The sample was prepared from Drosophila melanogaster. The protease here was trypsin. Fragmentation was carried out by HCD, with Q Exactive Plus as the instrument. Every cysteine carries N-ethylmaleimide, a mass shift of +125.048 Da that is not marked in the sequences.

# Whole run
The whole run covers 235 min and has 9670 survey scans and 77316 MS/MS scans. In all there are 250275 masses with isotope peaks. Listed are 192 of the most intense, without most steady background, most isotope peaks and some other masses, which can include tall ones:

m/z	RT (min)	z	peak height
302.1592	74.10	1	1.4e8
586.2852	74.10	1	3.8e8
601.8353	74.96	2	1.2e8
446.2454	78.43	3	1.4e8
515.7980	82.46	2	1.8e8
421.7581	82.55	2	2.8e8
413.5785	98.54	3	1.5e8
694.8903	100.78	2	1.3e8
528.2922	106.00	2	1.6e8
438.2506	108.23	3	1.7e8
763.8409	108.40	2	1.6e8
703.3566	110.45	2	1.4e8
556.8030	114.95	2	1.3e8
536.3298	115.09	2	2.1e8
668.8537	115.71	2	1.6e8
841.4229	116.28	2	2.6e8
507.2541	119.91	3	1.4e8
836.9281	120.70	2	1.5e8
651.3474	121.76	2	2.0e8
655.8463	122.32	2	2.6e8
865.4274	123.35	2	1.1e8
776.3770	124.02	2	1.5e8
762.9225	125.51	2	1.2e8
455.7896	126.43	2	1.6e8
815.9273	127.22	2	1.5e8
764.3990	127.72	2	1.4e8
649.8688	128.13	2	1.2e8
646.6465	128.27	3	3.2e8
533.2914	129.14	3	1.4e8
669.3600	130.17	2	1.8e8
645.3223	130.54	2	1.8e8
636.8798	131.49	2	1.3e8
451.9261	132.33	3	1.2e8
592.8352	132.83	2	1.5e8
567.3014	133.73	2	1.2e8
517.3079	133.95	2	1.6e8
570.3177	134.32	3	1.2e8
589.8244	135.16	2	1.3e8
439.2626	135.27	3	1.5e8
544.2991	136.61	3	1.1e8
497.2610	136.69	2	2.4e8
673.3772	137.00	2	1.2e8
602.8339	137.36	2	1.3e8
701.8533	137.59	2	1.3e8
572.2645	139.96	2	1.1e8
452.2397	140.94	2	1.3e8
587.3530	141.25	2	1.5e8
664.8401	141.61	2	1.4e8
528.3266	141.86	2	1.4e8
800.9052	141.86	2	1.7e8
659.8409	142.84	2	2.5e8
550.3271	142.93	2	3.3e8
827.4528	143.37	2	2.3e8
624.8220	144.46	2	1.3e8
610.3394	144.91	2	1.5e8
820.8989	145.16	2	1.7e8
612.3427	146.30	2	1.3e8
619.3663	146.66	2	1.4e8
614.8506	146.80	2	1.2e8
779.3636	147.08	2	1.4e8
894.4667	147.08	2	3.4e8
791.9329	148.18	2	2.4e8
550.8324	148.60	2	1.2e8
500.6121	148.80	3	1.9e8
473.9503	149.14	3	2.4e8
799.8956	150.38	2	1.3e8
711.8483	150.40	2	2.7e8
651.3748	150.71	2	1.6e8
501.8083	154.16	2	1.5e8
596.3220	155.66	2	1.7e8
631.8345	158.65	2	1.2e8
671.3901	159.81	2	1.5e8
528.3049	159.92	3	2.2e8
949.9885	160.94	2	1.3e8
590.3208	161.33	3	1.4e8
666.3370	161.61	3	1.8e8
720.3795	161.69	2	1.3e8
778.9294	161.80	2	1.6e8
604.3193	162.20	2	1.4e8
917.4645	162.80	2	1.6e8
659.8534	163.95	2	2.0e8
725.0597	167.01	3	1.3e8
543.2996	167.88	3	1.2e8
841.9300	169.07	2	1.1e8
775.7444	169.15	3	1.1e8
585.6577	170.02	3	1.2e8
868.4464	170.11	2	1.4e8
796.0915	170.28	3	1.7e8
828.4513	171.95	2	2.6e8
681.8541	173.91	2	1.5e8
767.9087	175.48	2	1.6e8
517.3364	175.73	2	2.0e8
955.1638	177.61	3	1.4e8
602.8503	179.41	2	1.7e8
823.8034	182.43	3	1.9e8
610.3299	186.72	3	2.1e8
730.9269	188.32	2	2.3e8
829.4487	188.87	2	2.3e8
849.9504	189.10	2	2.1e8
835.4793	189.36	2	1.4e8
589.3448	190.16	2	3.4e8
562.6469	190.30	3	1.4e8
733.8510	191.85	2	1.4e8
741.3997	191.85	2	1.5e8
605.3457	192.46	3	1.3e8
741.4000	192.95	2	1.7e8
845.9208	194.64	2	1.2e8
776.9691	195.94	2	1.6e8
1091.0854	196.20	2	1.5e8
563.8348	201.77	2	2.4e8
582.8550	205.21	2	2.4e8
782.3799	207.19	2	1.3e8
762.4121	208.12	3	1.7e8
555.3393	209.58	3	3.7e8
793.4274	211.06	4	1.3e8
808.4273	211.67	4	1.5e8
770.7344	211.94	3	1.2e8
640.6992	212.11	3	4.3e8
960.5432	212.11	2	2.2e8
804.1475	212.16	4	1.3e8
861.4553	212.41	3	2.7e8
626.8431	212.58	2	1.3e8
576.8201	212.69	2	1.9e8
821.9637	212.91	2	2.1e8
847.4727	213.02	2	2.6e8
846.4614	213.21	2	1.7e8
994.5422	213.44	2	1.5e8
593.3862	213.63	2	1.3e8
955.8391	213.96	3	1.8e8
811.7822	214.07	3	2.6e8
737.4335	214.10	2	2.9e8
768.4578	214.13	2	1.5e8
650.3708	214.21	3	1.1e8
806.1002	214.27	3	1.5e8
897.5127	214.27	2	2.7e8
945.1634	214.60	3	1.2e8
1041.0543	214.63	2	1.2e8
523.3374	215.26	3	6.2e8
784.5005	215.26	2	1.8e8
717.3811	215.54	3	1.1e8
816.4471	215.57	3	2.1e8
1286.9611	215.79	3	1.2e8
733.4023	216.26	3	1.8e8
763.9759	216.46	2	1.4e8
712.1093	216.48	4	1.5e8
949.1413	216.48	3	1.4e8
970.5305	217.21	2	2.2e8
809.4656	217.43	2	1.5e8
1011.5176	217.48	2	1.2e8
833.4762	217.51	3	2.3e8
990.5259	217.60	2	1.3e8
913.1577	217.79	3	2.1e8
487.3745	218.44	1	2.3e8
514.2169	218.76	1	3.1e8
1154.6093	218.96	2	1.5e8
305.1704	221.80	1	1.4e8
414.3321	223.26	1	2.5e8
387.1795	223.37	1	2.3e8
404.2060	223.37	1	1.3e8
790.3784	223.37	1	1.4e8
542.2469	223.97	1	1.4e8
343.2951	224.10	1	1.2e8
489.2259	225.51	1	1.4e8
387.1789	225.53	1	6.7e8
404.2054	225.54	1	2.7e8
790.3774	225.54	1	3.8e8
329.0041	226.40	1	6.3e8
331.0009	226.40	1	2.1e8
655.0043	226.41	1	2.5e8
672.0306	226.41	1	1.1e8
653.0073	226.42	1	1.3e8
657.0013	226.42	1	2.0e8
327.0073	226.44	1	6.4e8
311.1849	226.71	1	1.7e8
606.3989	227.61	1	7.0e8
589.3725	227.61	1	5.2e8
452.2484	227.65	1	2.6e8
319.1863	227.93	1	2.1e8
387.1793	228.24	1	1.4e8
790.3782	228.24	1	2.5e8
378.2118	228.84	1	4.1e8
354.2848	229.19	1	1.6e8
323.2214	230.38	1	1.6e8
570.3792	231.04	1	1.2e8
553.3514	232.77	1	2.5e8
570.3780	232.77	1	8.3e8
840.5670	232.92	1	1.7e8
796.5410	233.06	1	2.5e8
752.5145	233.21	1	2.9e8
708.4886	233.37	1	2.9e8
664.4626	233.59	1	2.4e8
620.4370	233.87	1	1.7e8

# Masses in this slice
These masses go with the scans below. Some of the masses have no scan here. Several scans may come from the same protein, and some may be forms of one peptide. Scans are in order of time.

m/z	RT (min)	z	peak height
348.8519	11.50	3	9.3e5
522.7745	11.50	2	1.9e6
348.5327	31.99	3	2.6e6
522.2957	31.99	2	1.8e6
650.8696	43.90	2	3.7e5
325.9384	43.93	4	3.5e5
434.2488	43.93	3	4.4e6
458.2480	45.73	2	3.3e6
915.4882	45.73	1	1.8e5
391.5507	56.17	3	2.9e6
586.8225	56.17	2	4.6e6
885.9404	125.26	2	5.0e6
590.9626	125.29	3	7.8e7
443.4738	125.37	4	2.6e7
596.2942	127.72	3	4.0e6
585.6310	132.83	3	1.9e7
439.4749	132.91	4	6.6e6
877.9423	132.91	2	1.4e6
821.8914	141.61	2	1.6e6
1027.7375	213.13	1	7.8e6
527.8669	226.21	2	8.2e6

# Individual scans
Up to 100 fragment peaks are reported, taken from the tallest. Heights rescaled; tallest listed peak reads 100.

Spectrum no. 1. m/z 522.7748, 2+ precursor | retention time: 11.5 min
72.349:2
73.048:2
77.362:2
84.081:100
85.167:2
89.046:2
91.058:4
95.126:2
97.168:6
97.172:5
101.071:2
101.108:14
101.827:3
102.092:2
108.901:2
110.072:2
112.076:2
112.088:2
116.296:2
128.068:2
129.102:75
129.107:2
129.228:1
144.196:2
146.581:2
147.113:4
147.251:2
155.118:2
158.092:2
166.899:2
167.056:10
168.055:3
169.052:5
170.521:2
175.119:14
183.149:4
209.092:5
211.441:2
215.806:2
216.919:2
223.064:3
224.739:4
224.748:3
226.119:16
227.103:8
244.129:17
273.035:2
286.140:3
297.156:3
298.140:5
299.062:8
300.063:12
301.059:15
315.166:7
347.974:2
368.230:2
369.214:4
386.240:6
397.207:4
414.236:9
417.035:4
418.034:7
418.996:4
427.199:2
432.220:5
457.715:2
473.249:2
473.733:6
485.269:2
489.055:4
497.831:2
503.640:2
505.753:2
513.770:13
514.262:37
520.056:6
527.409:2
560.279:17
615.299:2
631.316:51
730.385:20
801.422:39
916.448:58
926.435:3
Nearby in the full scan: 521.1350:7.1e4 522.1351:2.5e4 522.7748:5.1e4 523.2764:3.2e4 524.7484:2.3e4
Annotation: imm K-NH3 = 84.081; y(8) = 916.448; y(5) = 631.316; y(7) = 801.422; parent-NH3^2 = 514.262; y(6) = 730.385; b(2) = 244.129; y(4) = 560.279; b(2)-H2O = 226.119; y(1) = 175.119; a(1) = 101.108; parent-H2O^2 = 513.770; b(4) = 414.236; b(2)-NH3 = 227.103; b(3) = 315.166; a(4) = 386.240; y(3) = 432.220; b(3)-NH3 = 298.140; b(4)-NH3 = 397.207; b(3)-H2O = 297.156; int. DAV = 286.140; y(1)-NH3 = 158.092; b(5) = 485.269; imm Q = 101.071; imm R-NH3 = 112.088
Peptide call: KDAVAQQER - 99%

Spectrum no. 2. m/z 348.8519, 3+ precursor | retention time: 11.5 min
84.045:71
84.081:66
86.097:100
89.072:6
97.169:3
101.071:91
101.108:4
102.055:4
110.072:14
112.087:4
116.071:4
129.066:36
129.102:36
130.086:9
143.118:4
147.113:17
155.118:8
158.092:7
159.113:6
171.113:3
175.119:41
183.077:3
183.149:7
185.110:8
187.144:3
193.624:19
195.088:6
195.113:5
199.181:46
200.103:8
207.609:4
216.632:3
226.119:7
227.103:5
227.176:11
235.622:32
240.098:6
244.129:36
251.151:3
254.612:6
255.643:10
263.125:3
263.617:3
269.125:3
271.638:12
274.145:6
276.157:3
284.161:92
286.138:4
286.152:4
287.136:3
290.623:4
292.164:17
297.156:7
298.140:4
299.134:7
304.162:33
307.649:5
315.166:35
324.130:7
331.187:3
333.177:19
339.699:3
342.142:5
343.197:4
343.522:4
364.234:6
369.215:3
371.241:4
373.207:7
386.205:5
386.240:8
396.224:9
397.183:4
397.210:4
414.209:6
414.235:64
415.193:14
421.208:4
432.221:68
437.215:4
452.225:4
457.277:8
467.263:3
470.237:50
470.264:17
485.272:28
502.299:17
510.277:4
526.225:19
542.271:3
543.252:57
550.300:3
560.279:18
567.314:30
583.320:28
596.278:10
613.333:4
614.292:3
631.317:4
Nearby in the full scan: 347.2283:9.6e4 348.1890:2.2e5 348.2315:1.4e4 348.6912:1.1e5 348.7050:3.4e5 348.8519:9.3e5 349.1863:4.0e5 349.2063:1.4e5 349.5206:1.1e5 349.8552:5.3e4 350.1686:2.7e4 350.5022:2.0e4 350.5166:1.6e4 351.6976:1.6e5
Same neutral mass as scan 1, at another charge and at about the same time. Shared peaks include scan 1's b(2), b(3), b(4), b(5), y(1), y(3), y(4) and y(5).
Annotation: imm Q = 101.071; imm E-H2O = 84.045; y(3) = 432.221; imm K-NH3 = 84.081; b(4) = 414.235; y(4)-NH3 = 543.252; y(1) = 175.119; b(2) = 244.129; b(3) = 315.166; y(2) = 304.162; b(5) = 485.272; y(4) = 560.279; y(3)-NH3 = 415.193; y(4)-H2O^2 = 271.638; b(4)-H2O = 396.224; a(4) = 386.240; a(5) = 457.277; b(2)-H2O = 226.119; b(3)-H2O = 297.156; y(1)-NH3 = 158.092; y(3)-H2O = 414.209; y(5)-NH3^2 = 307.649; b(2)-NH3 = 227.103; y(5) = 631.317; a(1) = 101.108; b(3)-NH3 = 298.140; imm E = 102.055; int. DAV = 286.138; imm R-NH3 = 112.087; b(4)-NH3 = 397.210; y(3)-H2O^2 = 207.609; b(6) = 613.333; y(2)-H2O = 286.152; y(4)-H2O = 542.271; y(2)-NH3 = 287.136; y(5)-NH3 = 614.292; b(5)-H2O = 467.263
Peptide call: KDAVAQQER - 99%

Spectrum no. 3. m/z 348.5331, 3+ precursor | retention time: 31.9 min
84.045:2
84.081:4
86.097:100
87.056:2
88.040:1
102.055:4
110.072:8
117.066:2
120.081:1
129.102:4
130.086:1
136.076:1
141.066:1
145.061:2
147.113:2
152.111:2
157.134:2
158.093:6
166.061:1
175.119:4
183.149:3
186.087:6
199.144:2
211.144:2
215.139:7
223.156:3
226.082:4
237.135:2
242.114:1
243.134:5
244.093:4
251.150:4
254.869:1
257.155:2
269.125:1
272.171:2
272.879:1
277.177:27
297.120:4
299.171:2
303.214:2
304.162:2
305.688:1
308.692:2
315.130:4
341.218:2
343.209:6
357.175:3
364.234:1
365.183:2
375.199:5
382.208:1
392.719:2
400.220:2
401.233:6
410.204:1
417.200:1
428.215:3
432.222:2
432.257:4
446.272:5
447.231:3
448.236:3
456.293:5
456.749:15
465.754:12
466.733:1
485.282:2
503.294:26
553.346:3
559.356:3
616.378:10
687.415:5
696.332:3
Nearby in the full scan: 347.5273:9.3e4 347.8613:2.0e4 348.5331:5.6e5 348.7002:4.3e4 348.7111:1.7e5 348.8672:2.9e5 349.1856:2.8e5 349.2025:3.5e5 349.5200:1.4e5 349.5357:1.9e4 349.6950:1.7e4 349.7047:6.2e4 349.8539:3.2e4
Annotation: imm L/I = 86.097; y(4) = 503.294; y(8)-H2O^2 = 456.749; y(8)^2 = 465.754; y(5) = 616.378; a(2) = 215.139; y(7)^2 = 401.233; int. NA-CO = 158.093; int. NA = 186.087; y(6) = 687.415; b(2) = 243.134; y(3) = 432.257; imm K-NH3 = 84.081; int. EN = 244.093; int. ENA = 315.130; imm E = 102.055; int. ENA-H2O = 297.120; int. EN-H2O = 226.082; y(1)-H2O = 129.102; b(4) = 428.215; b(3) = 357.175; y(1) = 147.113; a(4) = 400.220; y(2) = 303.214; imm E-H2O = 84.045; int. NAI = 299.171; y(5)^2 = 308.692; y(2)^2 = 152.111; imm N = 87.056; y(4)-H2O = 485.282; y(7)-NH3^2 = 392.719; b(4)-H2O = 410.204; y(1)-NH3 = 130.086
Peptide call: IENAIAERK - 99%

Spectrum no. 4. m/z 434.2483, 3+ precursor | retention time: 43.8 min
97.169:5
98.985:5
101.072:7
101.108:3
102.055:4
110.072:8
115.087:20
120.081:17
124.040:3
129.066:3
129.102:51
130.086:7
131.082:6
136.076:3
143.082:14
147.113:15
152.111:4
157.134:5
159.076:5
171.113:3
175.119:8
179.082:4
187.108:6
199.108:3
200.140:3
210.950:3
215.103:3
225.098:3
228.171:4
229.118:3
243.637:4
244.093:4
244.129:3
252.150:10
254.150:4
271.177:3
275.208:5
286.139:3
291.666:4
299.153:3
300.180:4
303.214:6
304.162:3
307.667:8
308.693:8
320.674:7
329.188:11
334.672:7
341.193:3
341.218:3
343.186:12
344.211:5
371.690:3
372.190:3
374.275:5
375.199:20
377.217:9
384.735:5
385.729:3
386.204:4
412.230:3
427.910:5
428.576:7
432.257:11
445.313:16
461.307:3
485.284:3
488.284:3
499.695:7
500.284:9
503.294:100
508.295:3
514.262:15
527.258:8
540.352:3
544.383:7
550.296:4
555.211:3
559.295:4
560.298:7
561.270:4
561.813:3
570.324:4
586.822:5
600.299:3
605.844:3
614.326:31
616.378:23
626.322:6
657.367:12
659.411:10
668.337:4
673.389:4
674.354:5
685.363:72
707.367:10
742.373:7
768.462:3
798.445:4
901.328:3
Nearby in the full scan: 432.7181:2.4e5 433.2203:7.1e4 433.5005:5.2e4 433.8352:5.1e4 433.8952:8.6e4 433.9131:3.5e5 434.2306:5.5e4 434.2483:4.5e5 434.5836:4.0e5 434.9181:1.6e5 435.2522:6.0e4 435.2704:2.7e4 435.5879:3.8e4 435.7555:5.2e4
Relative to scan 3, this peptide measures about 257.15 Da heavier. The peaks in common include that scan's y(1), y(2), y(2)^2, y(3), y(4), y(5) and y(5)^2. Moved by the same mass: scan 3's b(2) to 500.284 (b(4) here), b(3) to 614.326 (b(5) here), b(4) to 685.363 (b(6) here).
Annotation: y(4) = 503.294; b(6) = 685.363; y(1)-H2O = 129.102; b(5) = 614.326; y(5) = 616.378; y(1) = 147.113; a(6) = 657.367; b(6)^2 = 343.186; y(3) = 432.257; y(4)^2 = 252.150; b(4) = 500.284; y(5)^2 = 308.693; b(5)^2 = 307.667; b(6)-NH3^2 = 334.672; y(1)-NH3 = 130.086; parent-NH3^3 = 428.576; y(2) = 303.214; y(6)^2 = 344.211; b(6)-NH3 = 668.337; y(2)^2 = 152.111; imm E = 102.055; b(7) = 798.445; y(5)-NH3^2 = 300.180; int. EN = 244.093; y(4)-NH3^2 = 243.637; y(4)-H2O = 485.284; b(5)-NH3^2 = 299.153; imm K = 101.108
Peptide call: TRIENAIAERK - 99%

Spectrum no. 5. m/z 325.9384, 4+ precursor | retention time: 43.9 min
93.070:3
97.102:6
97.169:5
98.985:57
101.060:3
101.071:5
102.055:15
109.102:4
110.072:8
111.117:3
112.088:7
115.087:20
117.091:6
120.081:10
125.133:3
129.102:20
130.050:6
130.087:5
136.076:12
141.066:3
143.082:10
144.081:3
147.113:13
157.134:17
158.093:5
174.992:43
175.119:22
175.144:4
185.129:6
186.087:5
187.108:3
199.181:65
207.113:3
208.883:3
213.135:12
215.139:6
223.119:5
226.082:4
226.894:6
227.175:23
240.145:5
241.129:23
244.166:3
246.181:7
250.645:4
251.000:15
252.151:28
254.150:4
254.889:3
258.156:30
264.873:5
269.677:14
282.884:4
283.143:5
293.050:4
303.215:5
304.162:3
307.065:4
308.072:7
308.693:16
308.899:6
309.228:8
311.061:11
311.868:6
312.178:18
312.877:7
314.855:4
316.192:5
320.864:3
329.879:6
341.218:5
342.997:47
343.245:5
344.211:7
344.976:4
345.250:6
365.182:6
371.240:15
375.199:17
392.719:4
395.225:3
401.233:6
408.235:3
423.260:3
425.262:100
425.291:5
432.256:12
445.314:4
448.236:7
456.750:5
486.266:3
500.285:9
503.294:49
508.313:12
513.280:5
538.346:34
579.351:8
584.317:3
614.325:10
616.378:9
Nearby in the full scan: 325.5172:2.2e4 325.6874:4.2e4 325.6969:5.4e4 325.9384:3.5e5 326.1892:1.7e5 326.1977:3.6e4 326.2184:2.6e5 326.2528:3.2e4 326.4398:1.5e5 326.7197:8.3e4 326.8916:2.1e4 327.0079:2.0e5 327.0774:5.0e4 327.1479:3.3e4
Same neutral mass as scan 4, in a different charge state and at about the same time. The peaks in common include that scan's y(1), y(2), y(3), y(4), y(4)^2, y(5), y(5)^2 and y(6)^2.
Annotation: y(4) = 503.294; b(2) = 258.156; y(4)^2 = 252.151; b(2)-NH3 = 241.129; y(1)-H2O = 129.102; y(5)^2 = 308.693; imm E = 102.055; b(3) = 371.240; y(1) = 147.113; y(3) = 432.256; b(5) = 614.325; b(4) = 500.285; y(5) = 616.378; y(6)^2 = 344.211; imm R-NH3 = 112.088; y(7)^2 = 401.233; y(1)-NH3 = 130.087; y(2) = 303.215; b(2)-H2O = 240.145; int. RIEN = 513.280; a(3) = 343.245; y(8)-H2O^2 = 456.750; b(4)^2 = 250.645; y(7)-NH3^2 = 392.719; y(4)-NH3 = 486.266
Peptide call: TRIENAIAERK - 99%

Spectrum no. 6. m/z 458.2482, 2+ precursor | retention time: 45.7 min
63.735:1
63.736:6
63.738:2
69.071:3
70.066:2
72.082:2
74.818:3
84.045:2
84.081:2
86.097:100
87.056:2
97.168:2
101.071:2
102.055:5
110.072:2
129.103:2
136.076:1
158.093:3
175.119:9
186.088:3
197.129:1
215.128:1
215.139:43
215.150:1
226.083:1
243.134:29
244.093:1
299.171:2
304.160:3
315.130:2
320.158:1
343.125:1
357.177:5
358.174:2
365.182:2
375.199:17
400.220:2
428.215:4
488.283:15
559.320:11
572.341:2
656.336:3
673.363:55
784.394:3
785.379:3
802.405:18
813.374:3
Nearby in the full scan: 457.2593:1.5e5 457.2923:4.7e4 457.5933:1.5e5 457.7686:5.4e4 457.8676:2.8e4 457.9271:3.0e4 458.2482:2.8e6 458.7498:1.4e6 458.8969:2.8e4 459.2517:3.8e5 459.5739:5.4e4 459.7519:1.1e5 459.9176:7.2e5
Relative to scan 3, this peptide measures about 128.10 Da lighter. The peaks in common include that scan's b(2), b(3) and b(4). Shifted by that mass: scan 3's y(2) to 175.119 (y(1) here), y(3) to 304.160 (y(2) here), y(4) to 375.199 (y(3) here), y(5) to 488.283 (y(4) here), y(6) to 559.320 (y(5) here).
Annotation: imm L/I = 86.097; y(6) = 673.363; a(2) = 215.139; b(2) = 243.134; y(7) = 802.405; y(3) = 375.199; y(4) = 488.283; y(5) = 559.320; y(1) = 175.119; b(3) = 357.177; imm E = 102.055; b(4) = 428.215; y(6)-NH3 = 656.336; int. NA = 186.088; y(1)-NH3 = 158.093; y(7)-NH3 = 785.379; y(2) = 304.160; y(7)-H2O = 784.394; int. NAI = 299.171; imm N = 87.056; int. ENA = 315.130; imm E-H2O = 84.045; y(3)-NH3 = 358.174; a(4) = 400.220; int. EN = 244.093; int. EN-H2O = 226.083
Peptide call: IENAIAER - 99%

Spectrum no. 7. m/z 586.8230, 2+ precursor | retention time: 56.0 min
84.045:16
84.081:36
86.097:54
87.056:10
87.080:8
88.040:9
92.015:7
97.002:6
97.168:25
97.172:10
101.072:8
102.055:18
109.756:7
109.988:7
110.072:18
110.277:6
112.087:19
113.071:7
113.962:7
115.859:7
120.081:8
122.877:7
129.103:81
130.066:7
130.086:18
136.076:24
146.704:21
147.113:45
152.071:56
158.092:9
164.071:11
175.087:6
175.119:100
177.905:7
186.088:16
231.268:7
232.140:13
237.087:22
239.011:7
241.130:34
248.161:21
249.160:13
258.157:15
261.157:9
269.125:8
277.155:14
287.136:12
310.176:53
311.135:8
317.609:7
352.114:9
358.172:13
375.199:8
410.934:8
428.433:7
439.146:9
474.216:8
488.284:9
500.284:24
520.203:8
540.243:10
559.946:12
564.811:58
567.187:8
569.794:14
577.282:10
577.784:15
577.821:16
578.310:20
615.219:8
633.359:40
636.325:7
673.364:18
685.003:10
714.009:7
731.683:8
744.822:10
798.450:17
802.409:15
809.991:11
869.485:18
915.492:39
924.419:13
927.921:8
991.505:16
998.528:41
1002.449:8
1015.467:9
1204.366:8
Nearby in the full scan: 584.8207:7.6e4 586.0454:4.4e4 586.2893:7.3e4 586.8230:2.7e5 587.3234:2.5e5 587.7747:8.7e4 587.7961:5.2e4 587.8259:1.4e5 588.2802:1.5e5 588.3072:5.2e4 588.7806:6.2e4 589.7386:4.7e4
Against scan 4, this peptide measures about 128.09 Da lighter. Shared peaks include scan 4's b(4) and b(7). Shifted by that mass: scan 4's y(2) to 175.119 (y(1) here), y(4) to 375.199 (y(3) here), y(5) to 488.284 (y(4) here).
Annotation: y(1) = 175.119; imm L/I = 86.097; b(9) = 998.528; y(8) = 915.492; b(2)-NH3 = 241.130; b(4) = 500.284; parent-NH3^2 = 578.310; imm R-NH3 = 112.087; b(8) = 869.485; y(6) = 673.364; imm E = 102.055; b(7) = 798.450; imm E-H2O = 84.045; parent-H2O^2 = 577.821; y(7) = 802.409; b(2) = 258.157; y(3)-NH3 = 358.172; y(2)-NH3 = 287.136; imm N = 87.056; y(1)-NH3 = 158.092; y(4) = 488.284; y(3) = 375.199
Peptide call: TRIENAIAER - 99%

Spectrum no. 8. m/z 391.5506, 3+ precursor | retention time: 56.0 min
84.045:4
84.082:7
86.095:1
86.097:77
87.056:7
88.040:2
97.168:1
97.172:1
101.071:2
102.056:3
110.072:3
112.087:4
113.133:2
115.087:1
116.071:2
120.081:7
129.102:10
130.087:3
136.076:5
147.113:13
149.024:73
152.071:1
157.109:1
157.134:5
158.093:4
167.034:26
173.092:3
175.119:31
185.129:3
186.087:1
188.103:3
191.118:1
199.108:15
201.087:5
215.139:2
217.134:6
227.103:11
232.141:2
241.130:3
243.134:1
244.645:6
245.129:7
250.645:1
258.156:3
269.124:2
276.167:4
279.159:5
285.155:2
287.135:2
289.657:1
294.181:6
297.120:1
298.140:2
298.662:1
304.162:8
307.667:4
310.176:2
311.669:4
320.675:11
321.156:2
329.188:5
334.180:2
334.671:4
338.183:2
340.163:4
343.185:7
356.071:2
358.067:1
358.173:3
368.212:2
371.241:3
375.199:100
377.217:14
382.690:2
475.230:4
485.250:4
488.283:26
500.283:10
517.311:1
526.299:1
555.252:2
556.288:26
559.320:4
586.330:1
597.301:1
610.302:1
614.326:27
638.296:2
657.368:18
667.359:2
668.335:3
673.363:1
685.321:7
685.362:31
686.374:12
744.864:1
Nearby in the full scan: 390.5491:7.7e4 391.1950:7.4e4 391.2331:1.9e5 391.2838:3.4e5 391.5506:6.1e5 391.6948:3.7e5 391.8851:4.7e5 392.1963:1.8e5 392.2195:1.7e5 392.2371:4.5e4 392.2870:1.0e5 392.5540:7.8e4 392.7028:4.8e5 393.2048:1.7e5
The same neutral mass as scan 7, at another charge and at about the same time. Recurring here: scan 7's b(2), b(4), y(1), y(3), y(4) and y(6).
Annotation: y(3) = 375.199; imm L/I = 86.097; y(1) = 175.119; b(6) = 685.362; b(5) = 614.326; y(4) = 488.283; a(6) = 657.368; b(4) = 500.283; y(2) = 304.162; imm N = 87.056; b(6)^2 = 343.185; y(4)^2 = 244.645; int. AI-CO = 157.134; int. AE = 201.087; y(1)-NH3 = 158.093; b(6)-NH3^2 = 334.671; b(5)^2 = 307.667; y(5) = 559.320; imm R-NH3 = 112.087; imm E-H2O = 84.045; int. AE-CO = 173.092; b(2) = 258.156; b(6)-NH3 = 668.335; y(3)^2 = 188.103; b(2)-NH3 = 241.130; imm E = 102.056; int. AI = 185.129; y(3)-NH3 = 358.173; b(3) = 371.241; b(6)-H2O^2 = 334.180; y(2)-NH3 = 287.135; int. IE-CO = 215.139; b(6)-H2O = 667.359; a(5) = 586.330; b(4)^2 = 250.645; y(6) = 673.363; y(1)-H2O = 157.109; int. IE = 243.134; b(5)-H2O^2 = 298.662; b(5)-NH3 = 597.301; int. NA = 186.087
Peptide call: TRIENAIAER - 99%

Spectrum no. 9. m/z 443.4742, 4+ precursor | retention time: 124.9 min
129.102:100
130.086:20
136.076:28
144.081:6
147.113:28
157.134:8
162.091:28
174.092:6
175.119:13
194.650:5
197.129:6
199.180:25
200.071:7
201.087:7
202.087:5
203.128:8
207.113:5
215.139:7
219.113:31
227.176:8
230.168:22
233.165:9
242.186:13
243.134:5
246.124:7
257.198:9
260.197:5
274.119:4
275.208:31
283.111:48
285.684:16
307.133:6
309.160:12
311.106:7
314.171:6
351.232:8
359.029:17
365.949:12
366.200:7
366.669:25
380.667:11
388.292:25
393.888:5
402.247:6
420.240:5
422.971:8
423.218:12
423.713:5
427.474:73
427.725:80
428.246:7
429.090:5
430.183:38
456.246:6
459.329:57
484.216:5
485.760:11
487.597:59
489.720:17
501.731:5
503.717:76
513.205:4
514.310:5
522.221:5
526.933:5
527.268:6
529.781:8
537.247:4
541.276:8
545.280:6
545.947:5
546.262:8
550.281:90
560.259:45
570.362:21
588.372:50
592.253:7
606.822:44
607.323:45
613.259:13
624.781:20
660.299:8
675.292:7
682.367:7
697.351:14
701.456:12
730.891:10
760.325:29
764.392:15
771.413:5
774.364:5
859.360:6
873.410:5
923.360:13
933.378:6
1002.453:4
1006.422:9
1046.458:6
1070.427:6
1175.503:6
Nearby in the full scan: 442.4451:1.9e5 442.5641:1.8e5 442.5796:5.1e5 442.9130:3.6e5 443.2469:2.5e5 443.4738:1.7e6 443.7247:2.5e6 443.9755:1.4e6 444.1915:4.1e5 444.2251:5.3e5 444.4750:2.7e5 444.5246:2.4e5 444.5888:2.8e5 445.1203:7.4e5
Annotation: y(1)-H2O = 129.102; parent-CH4SO^4 iso1 = 427.725; parent-CH4SO^4 = 427.474; y(12)^3 = 487.597; y(4) = 459.329; y(5) = 588.372; a(2) = 283.111; y(2) = 275.208; int. PDRDEF = 760.325; y(1) = 147.113; imm Y = 136.076; y(3) = 388.292; y(4)^2 = 230.168; y(5)-H2O = 570.362; y(1)-NH3 = 130.086; y(5)-H2O^2 = 285.684; int. PDRDE = 613.259; b(7) = 923.360; y(6) = 701.456; y(12)^4 = 365.949; y(12)^2 = 730.891; y(2)-H2O = 257.198; b(8)-CH4SO = 1006.422; y(6)^2 = 351.232; y(11)^2 = 682.367; b(9)^2 = 592.253; b(2) = 311.106; y(12)^4 iso1 = 366.200; b(8) = 1070.427; b(7)-CH4SO = 859.360; int. LEA = 314.171; y(3)^2 = 194.650; int. PDRD = 484.216
Peptide call: M(ox)YPDRDEFLEALKK - 99%

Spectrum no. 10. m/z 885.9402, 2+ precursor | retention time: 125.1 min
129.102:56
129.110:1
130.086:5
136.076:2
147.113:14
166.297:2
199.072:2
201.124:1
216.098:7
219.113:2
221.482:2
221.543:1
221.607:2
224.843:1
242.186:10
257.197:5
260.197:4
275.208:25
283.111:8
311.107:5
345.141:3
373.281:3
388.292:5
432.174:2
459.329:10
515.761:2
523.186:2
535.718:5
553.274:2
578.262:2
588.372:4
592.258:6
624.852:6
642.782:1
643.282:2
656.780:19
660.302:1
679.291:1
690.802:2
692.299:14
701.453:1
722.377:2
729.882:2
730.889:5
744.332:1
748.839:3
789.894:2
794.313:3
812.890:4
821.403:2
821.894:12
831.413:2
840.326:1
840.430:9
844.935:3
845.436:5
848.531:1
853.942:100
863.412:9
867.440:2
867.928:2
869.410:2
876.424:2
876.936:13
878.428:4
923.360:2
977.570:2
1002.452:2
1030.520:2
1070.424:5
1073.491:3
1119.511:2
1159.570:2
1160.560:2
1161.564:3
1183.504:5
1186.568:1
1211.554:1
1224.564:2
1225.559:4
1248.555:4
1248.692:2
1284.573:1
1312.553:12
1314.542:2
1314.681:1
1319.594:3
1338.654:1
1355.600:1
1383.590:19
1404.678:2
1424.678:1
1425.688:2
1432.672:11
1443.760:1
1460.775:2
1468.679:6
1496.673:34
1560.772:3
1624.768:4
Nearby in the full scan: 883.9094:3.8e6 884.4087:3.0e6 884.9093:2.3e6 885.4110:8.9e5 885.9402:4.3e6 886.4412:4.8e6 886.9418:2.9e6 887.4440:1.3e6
Same neutral mass as scan 9, in a different charge state and at about the same time. Recurring here: that scan's b(9)^2, y(1), y(2), y(3), y(4), y(5), y(6) and y(12)^2.
Annotation: parent-CH4SO^2 = 853.942; y(1)-H2O = 129.102; b(12) = 1496.673; y(2) = 275.208; b(10)^2 = 656.780; b(11) = 1383.590; y(1) = 147.113; b(11)^2 = 692.299; parent-H2O^2 = 876.936; b(10) = 1312.553; b(12)-CH4SO = 1432.672; y(4) = 459.329; int. LK = 242.186; a(2) = 283.111; b(9)^2 = 592.258; y(10)^2 = 624.852; a(12) = 1468.679; b(8) = 1070.424; y(3) = 388.292; y(1)-NH3 = 130.086; b(8)^2 = 535.718; b(9) = 1183.504; b(2) = 311.107; y(12)^2 = 730.889; y(2)-H2O = 257.197; b(10)-CH4SO = 1248.555; y(5) = 588.372; b(13) = 1624.768; b(13)^2 = 812.890; b(13)-CH4SO = 1560.772; b(6) = 794.313; b(11)-CH4SO = 1319.594; b(12)^2 = 748.839; b(7) = 923.360; y(8) = 977.570; y(10) = 1248.692; y(12) = 1460.775; y(12)-NH3^2 = 722.377; imm Y = 136.076; b(4) = 523.186; b(9)-CH4SO = 1119.511; y(7) = 848.531; y(12)-NH3 = 1443.760; a(11) = 1355.600; y(6) = 701.453; b(5) = 679.291
Peptide call: M(ox)YPDRDEFLEALKK - 99%

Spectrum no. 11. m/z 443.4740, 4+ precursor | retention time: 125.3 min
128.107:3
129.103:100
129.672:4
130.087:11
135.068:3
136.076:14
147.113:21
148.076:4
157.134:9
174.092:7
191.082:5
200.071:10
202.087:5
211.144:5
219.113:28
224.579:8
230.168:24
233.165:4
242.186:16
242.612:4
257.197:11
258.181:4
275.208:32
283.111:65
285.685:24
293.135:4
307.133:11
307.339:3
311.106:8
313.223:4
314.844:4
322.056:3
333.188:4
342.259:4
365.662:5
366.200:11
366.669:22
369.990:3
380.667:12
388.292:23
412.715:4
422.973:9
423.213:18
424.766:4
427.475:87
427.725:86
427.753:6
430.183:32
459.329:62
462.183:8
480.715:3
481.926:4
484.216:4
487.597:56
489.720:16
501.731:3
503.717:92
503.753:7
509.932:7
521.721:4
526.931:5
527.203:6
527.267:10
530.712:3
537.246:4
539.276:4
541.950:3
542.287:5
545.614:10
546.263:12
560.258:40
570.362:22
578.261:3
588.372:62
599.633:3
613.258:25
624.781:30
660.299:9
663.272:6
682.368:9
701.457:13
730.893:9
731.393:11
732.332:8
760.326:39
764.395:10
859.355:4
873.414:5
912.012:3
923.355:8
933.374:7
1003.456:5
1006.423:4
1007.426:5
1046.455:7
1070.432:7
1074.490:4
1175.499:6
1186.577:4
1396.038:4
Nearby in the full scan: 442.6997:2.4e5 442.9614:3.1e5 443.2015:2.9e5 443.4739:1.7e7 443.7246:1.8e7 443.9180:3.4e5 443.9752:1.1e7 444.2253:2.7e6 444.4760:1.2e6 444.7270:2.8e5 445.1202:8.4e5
Same precursor as scan 9 and at about the same time. Recurring here: that scan's y(3), y(4), y(4)^2, y(5), y(6), y(11)^2, y(12)^2 and y(12)^3.
Annotation: y(1)-H2O = 129.103; parent-CH4SO^4 = 427.475; parent-CH4SO^4 iso1 = 427.725; a(2) = 283.111; y(4) = 459.329; y(5) = 588.372; y(12)^3 = 487.597; int. PDRDEF = 760.326; y(2) = 275.208; int. PDRDE = 613.258; y(5)-H2O^2 = 285.685; y(4)^2 = 230.168; y(3) = 388.292; y(5)-H2O = 570.362; y(1) = 147.113; imm Y = 136.076; y(6) = 701.457; y(12)^2 iso1 = 731.393; y(1)-NH3 = 130.087; y(2)-H2O = 257.197; y(11)^2 = 682.368; y(12)^2 = 730.893; b(2) = 311.106; b(7) = 923.355; b(7)^2 = 462.183; b(8) = 1070.432; b(8)-NH3^2 = 527.203; y(13)^3 iso1 = 542.287; b(7)-CH4SO = 859.355; b(8)-CH4SO = 1006.423; int. PDRD = 484.216; y(2)-NH3 = 258.181; y(7)^2 = 424.766; int. ALK = 313.223; y(13)^3 = 541.950
Peptide call: M(ox)YPDRDEFLEALKK - 99%

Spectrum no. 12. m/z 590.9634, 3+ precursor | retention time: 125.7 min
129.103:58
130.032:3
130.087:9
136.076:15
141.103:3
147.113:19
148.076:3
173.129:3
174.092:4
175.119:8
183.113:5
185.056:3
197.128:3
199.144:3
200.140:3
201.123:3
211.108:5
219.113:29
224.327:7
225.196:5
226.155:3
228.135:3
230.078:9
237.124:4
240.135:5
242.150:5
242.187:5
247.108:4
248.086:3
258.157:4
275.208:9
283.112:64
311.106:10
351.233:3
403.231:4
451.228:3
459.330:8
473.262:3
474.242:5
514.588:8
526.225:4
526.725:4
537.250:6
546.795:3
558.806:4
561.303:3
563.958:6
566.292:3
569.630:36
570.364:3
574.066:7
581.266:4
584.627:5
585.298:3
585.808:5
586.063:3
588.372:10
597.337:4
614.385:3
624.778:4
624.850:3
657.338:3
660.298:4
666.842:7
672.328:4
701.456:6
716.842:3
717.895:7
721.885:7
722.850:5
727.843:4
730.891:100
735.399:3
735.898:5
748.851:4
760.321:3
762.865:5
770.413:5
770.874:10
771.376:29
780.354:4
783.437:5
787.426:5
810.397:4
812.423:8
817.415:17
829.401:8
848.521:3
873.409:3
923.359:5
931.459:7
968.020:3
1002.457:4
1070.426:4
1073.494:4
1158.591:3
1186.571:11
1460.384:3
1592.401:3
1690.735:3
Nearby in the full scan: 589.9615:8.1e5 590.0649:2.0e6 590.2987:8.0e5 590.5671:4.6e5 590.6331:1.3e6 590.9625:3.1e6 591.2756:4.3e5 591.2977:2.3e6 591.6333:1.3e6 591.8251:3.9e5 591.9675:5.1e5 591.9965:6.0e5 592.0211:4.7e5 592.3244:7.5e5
The same neutral mass as scan 9, in a different charge state. Shared peaks include that scan's b(8), y(1), y(2), y(4), y(5), y(6), y(6)^2 and y(12)^2.
Annotation: y(12)^2 = 730.891; a(2) = 283.112; y(1)-H2O = 129.103; parent-CH4SO^3 = 569.630; y(1) = 147.113; imm Y = 136.076; b(2) = 311.106; y(5) = 588.372; y(2) = 275.208; y(1)-NH3 = 130.087; y(13)^2 = 812.423; y(4) = 459.330; y(12)-H2O^2 = 721.885; y(6) = 701.456; b(7) = 923.359; b(8) = 1070.426; b(2)-CH4SO = 247.108; y(5)-H2O = 570.364; y(6)^2 = 351.233; y(10)^2 = 624.850; int. PDRDEF = 760.321; y(7) = 848.521
Peptide call: M(ox)YPDRDEFLEALKK - 99%

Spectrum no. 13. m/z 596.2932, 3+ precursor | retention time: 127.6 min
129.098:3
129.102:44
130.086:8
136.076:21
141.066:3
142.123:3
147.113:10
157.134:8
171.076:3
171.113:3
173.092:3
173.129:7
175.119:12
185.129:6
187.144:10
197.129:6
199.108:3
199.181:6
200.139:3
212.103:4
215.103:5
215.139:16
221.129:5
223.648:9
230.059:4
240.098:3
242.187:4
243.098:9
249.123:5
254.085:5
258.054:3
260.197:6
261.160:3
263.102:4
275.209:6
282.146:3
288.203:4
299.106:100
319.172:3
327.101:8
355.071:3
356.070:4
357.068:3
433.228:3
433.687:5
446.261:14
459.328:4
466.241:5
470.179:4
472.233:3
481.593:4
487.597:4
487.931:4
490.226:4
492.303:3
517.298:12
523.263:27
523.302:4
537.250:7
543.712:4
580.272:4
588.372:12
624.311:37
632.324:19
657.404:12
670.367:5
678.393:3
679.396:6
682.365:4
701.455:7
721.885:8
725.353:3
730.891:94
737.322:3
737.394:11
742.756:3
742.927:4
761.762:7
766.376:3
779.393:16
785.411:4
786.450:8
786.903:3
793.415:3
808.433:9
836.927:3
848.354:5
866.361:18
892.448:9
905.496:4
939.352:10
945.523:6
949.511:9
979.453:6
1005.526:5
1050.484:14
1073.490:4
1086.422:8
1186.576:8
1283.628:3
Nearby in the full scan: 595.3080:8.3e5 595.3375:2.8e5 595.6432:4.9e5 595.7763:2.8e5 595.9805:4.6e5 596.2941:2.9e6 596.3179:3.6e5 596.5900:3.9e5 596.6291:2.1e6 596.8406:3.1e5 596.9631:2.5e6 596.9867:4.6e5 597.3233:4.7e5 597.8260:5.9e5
Against scan 12, the neutral mass is about 15.99 Da heavier. The peaks in common include that scan's y(1), y(2), y(4), y(5), y(6) and y(12)^2. Shifted by that mass: that scan's b(2) to 327.101, b(7) to 939.352, b(8) to 1086.422.
Annotation: a(2) = 299.106; y(12)^2 = 730.891; y(1)-H2O = 129.102; imm Y = 136.076; y(5) = 588.372; y(1) = 147.113; b(7) = 939.352; b(2) = 327.101; y(1)-NH3 = 130.086; b(8) = 1086.422; y(12)-H2O^2 = 721.885; y(6) = 701.455; y(2) = 275.209; b(7)^2 = 470.179; b(8)^2 = 543.712; y(4) = 459.328; y(12)^3 iso1 = 487.931; y(12)^3 = 487.597; y(11)^2 = 682.365
Peptide call: M(diox)YPDRDEFLEALKK - 85%

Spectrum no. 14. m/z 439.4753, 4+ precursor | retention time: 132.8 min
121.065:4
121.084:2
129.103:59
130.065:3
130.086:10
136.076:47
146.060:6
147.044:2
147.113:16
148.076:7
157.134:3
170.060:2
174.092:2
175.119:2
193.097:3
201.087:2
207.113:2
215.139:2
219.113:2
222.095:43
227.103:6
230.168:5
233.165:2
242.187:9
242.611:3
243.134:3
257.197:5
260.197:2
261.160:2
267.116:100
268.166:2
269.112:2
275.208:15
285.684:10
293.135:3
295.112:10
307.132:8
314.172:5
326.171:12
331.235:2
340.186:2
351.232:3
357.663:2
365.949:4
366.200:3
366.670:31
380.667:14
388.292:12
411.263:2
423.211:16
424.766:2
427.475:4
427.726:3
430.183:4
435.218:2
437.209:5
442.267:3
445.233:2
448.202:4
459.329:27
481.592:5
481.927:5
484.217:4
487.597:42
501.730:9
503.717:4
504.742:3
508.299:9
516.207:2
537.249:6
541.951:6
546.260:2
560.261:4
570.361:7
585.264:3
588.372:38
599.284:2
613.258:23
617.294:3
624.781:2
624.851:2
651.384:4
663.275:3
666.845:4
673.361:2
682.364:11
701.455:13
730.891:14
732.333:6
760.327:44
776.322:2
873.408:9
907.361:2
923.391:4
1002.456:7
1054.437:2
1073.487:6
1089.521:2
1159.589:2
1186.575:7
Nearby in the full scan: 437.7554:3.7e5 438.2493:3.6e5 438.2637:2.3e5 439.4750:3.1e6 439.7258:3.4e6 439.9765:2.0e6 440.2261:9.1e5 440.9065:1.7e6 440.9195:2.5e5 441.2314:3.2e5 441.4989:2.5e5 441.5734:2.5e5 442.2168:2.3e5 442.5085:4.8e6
Relative to scan 10, the neutral mass is about 15.99 Da lighter. Shared peaks include scan 10's y(1), y(2), y(3), y(4), y(5), y(6), y(10)^2 and y(12)^2. Moved by the same mass: that scan's b(2) to 295.112, b(7) to 907.361, b(8) to 1054.437.
Annotation: a(2) = 267.116; y(1)-H2O = 129.103; imm Y = 136.076; int. PDRDEF = 760.327; y(12)^3 = 487.597; y(5) = 588.372; y(4) = 459.329; int. PDRDE = 613.258; y(1) = 147.113; y(2) = 275.208; y(12)^2 = 730.891; y(6) = 701.455; y(3) = 388.292; y(11)^2 = 682.364; y(1)-NH3 = 130.086; b(2) = 295.112; y(5)-H2O^2 = 285.684; int. LK = 242.187; y(5)-H2O = 570.361; b(12)-NH3^2 = 732.333; y(13)^3 = 541.951; y(4)^2 = 230.168; int. LEA = 314.172; y(2)-H2O = 257.197; int. PDRD = 484.217; y(12)^4 = 365.949; y(6)^2 = 351.232; int. LE = 243.134; y(12)^4 iso1 = 366.200; int. EALK = 442.267; y(10)^2 = 624.851; int. FL-CO = 233.165; b(7) = 907.361; b(8) = 1054.437; int. EA = 201.087; y(11)-H2O^2 = 673.361; int. FL = 261.160; int. DRDE = 516.207; int. LE-CO = 215.139; y(7)^2 = 424.766; parent-NH3^4 = 435.218
Peptide call: MYPDRDEFLEALKK - 99%

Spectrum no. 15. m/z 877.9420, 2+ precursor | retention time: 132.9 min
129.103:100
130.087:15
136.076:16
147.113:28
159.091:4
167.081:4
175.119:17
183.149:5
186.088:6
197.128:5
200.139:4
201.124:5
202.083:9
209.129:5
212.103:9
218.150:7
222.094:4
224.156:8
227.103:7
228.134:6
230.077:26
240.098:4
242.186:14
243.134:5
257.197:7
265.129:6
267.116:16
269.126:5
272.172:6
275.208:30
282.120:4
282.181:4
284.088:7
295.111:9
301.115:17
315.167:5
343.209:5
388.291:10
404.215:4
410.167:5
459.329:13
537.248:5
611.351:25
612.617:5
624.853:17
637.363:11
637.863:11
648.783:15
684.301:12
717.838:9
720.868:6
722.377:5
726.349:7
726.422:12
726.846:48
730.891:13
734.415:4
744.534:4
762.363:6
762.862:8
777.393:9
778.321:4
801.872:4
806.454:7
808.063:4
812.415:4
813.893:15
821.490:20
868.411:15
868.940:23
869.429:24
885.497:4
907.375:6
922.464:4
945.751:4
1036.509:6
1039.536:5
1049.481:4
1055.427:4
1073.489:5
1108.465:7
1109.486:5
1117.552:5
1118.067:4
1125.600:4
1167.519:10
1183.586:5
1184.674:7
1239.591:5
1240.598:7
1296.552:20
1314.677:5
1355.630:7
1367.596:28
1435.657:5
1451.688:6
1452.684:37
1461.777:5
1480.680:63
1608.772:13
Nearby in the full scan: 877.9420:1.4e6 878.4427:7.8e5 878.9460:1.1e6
The same neutral mass as scan 14, in a different charge state and at about the same time. Recurring here: scan 14's b(2), y(1), y(2), y(3), y(4), y(10)^2 and y(12)^2.
Annotation: y(1)-H2O = 129.103; b(12) = 1480.680; a(12) = 1452.684; y(2) = 275.208; b(11) = 1367.596; y(1) = 147.113; parent-NH3^2 = 869.429; parent-H2O^2 = 868.940; b(10) = 1296.552; y(10)^2 = 624.853; a(2) = 267.116; imm Y = 136.076; b(10)^2 = 648.783; y(1)-NH3 = 130.087; y(4) = 459.329; y(12)^2 = 730.891; b(13) = 1608.772; b(11)^2 = 684.301; b(9) = 1167.519; y(3) = 388.291; b(2) = 295.111; y(2)-H2O = 257.197; y(12)-NH3^2 = 722.377; y(13)^2 = 812.415; b(6) = 778.321
Peptide call: MYPDRDEFLEALKK - 99%

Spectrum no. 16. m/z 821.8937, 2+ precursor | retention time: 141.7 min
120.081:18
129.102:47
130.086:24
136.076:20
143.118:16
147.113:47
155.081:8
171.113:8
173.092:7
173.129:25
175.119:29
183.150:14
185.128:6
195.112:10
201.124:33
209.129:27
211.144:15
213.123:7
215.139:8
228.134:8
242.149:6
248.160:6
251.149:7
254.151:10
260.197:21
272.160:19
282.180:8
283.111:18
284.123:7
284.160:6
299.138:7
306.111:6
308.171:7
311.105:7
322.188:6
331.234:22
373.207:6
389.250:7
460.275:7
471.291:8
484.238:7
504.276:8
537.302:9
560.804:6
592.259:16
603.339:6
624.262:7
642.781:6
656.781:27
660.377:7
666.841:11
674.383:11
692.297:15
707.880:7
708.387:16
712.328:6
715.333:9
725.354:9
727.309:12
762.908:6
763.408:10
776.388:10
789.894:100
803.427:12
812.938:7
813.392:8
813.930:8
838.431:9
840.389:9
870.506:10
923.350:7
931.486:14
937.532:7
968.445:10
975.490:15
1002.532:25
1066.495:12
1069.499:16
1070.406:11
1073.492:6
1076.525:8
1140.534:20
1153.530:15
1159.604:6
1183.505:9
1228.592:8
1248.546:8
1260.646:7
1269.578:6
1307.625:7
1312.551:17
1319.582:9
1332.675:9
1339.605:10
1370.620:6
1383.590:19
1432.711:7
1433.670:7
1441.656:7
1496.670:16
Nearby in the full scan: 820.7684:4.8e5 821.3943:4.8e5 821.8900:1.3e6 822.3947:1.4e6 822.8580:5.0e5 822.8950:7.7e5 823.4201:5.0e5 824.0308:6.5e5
Compared with scan 10, the neutral mass is about 128.09 Da lighter. The peaks in common include scan 10's b(9), b(9)^2, b(10), b(10)^2, b(11), b(11)^2, b(12) and y(1). Moved by the same mass, divided by the ion's charge: that scan's y(3) to 260.197 (y(2) here), y(4) to 331.234 (y(3) here), y(5) to 460.275 (y(4) here), y(10)^2 to 560.804 (y(9)^2 here), y(12) to 1332.675 (y(11) here).
Annotation: parent-CH4SO^2 = 789.894; y(1)-H2O = 129.102; y(1) = 147.113; b(10)^2 = 656.781; y(1)-NH3 = 130.086; y(3) = 331.234; y(2) = 260.197; imm Y = 136.076; b(11) = 1383.590; a(2) = 283.111; imm F = 120.081; b(10) = 1312.551; b(12) = 1496.670; b(9)^2 = 592.259; b(11)^2 = 692.297; y(11)^2 = 666.841; y(11) = 1332.675; b(9) = 1183.505; b(11)-CH4SO = 1319.582; b(10)-CH4SO = 1248.546; b(2) = 311.105; y(4) = 460.275; b(7) = 923.350; y(9)^2 = 560.804
Peptide call: M(ox)YPDRDEFLEALK - 99%

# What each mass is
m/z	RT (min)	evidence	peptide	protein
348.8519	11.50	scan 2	KDAVAQQER	eIF3a
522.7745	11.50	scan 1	KDAVAQQER	eIF3a
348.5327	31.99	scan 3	IENAIAERK	eIF3a
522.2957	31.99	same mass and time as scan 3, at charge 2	IENAIAERK	eIF3a
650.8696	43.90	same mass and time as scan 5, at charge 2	TRIENAIAERK	eIF3a
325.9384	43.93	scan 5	TRIENAIAERK	eIF3a
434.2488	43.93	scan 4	TRIENAIAERK	eIF3a
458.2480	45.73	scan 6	IENAIAER	eIF3a
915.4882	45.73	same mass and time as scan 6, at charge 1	IENAIAER	eIF3a
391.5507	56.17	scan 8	TRIENAIAER	eIF3a
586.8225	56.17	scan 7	TRIENAIAER	eIF3a
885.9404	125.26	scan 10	M(ox)YPDRDEFLEALKK	eIF3a
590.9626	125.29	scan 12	M(ox)YPDRDEFLEALKK	eIF3a
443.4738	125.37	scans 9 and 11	M(ox)YPDRDEFLEALKK	eIF3a
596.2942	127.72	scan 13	M(diox)YPDRDEFLEALKK	eIF3a
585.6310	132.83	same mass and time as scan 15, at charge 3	MYPDRDEFLEALKK	eIF3a
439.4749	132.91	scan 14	MYPDRDEFLEALKK	eIF3a
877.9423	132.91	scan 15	MYPDRDEFLEALKK	eIF3a
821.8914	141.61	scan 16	M(ox)YPDRDEFLEALK	eIF3a
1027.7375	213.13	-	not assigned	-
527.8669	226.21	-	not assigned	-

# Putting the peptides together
- Scans 1, 2, 3, 4, 5, 6, 7, 8, 9, 10, 11, 12, 13, 14, 15 and 16: 7 peptides of Eukaryotic translation initiation factor 3 subunit A (eIF3a, Q9VN25). These scans cover residues 734-752 and 756-769 of its 1140 residues.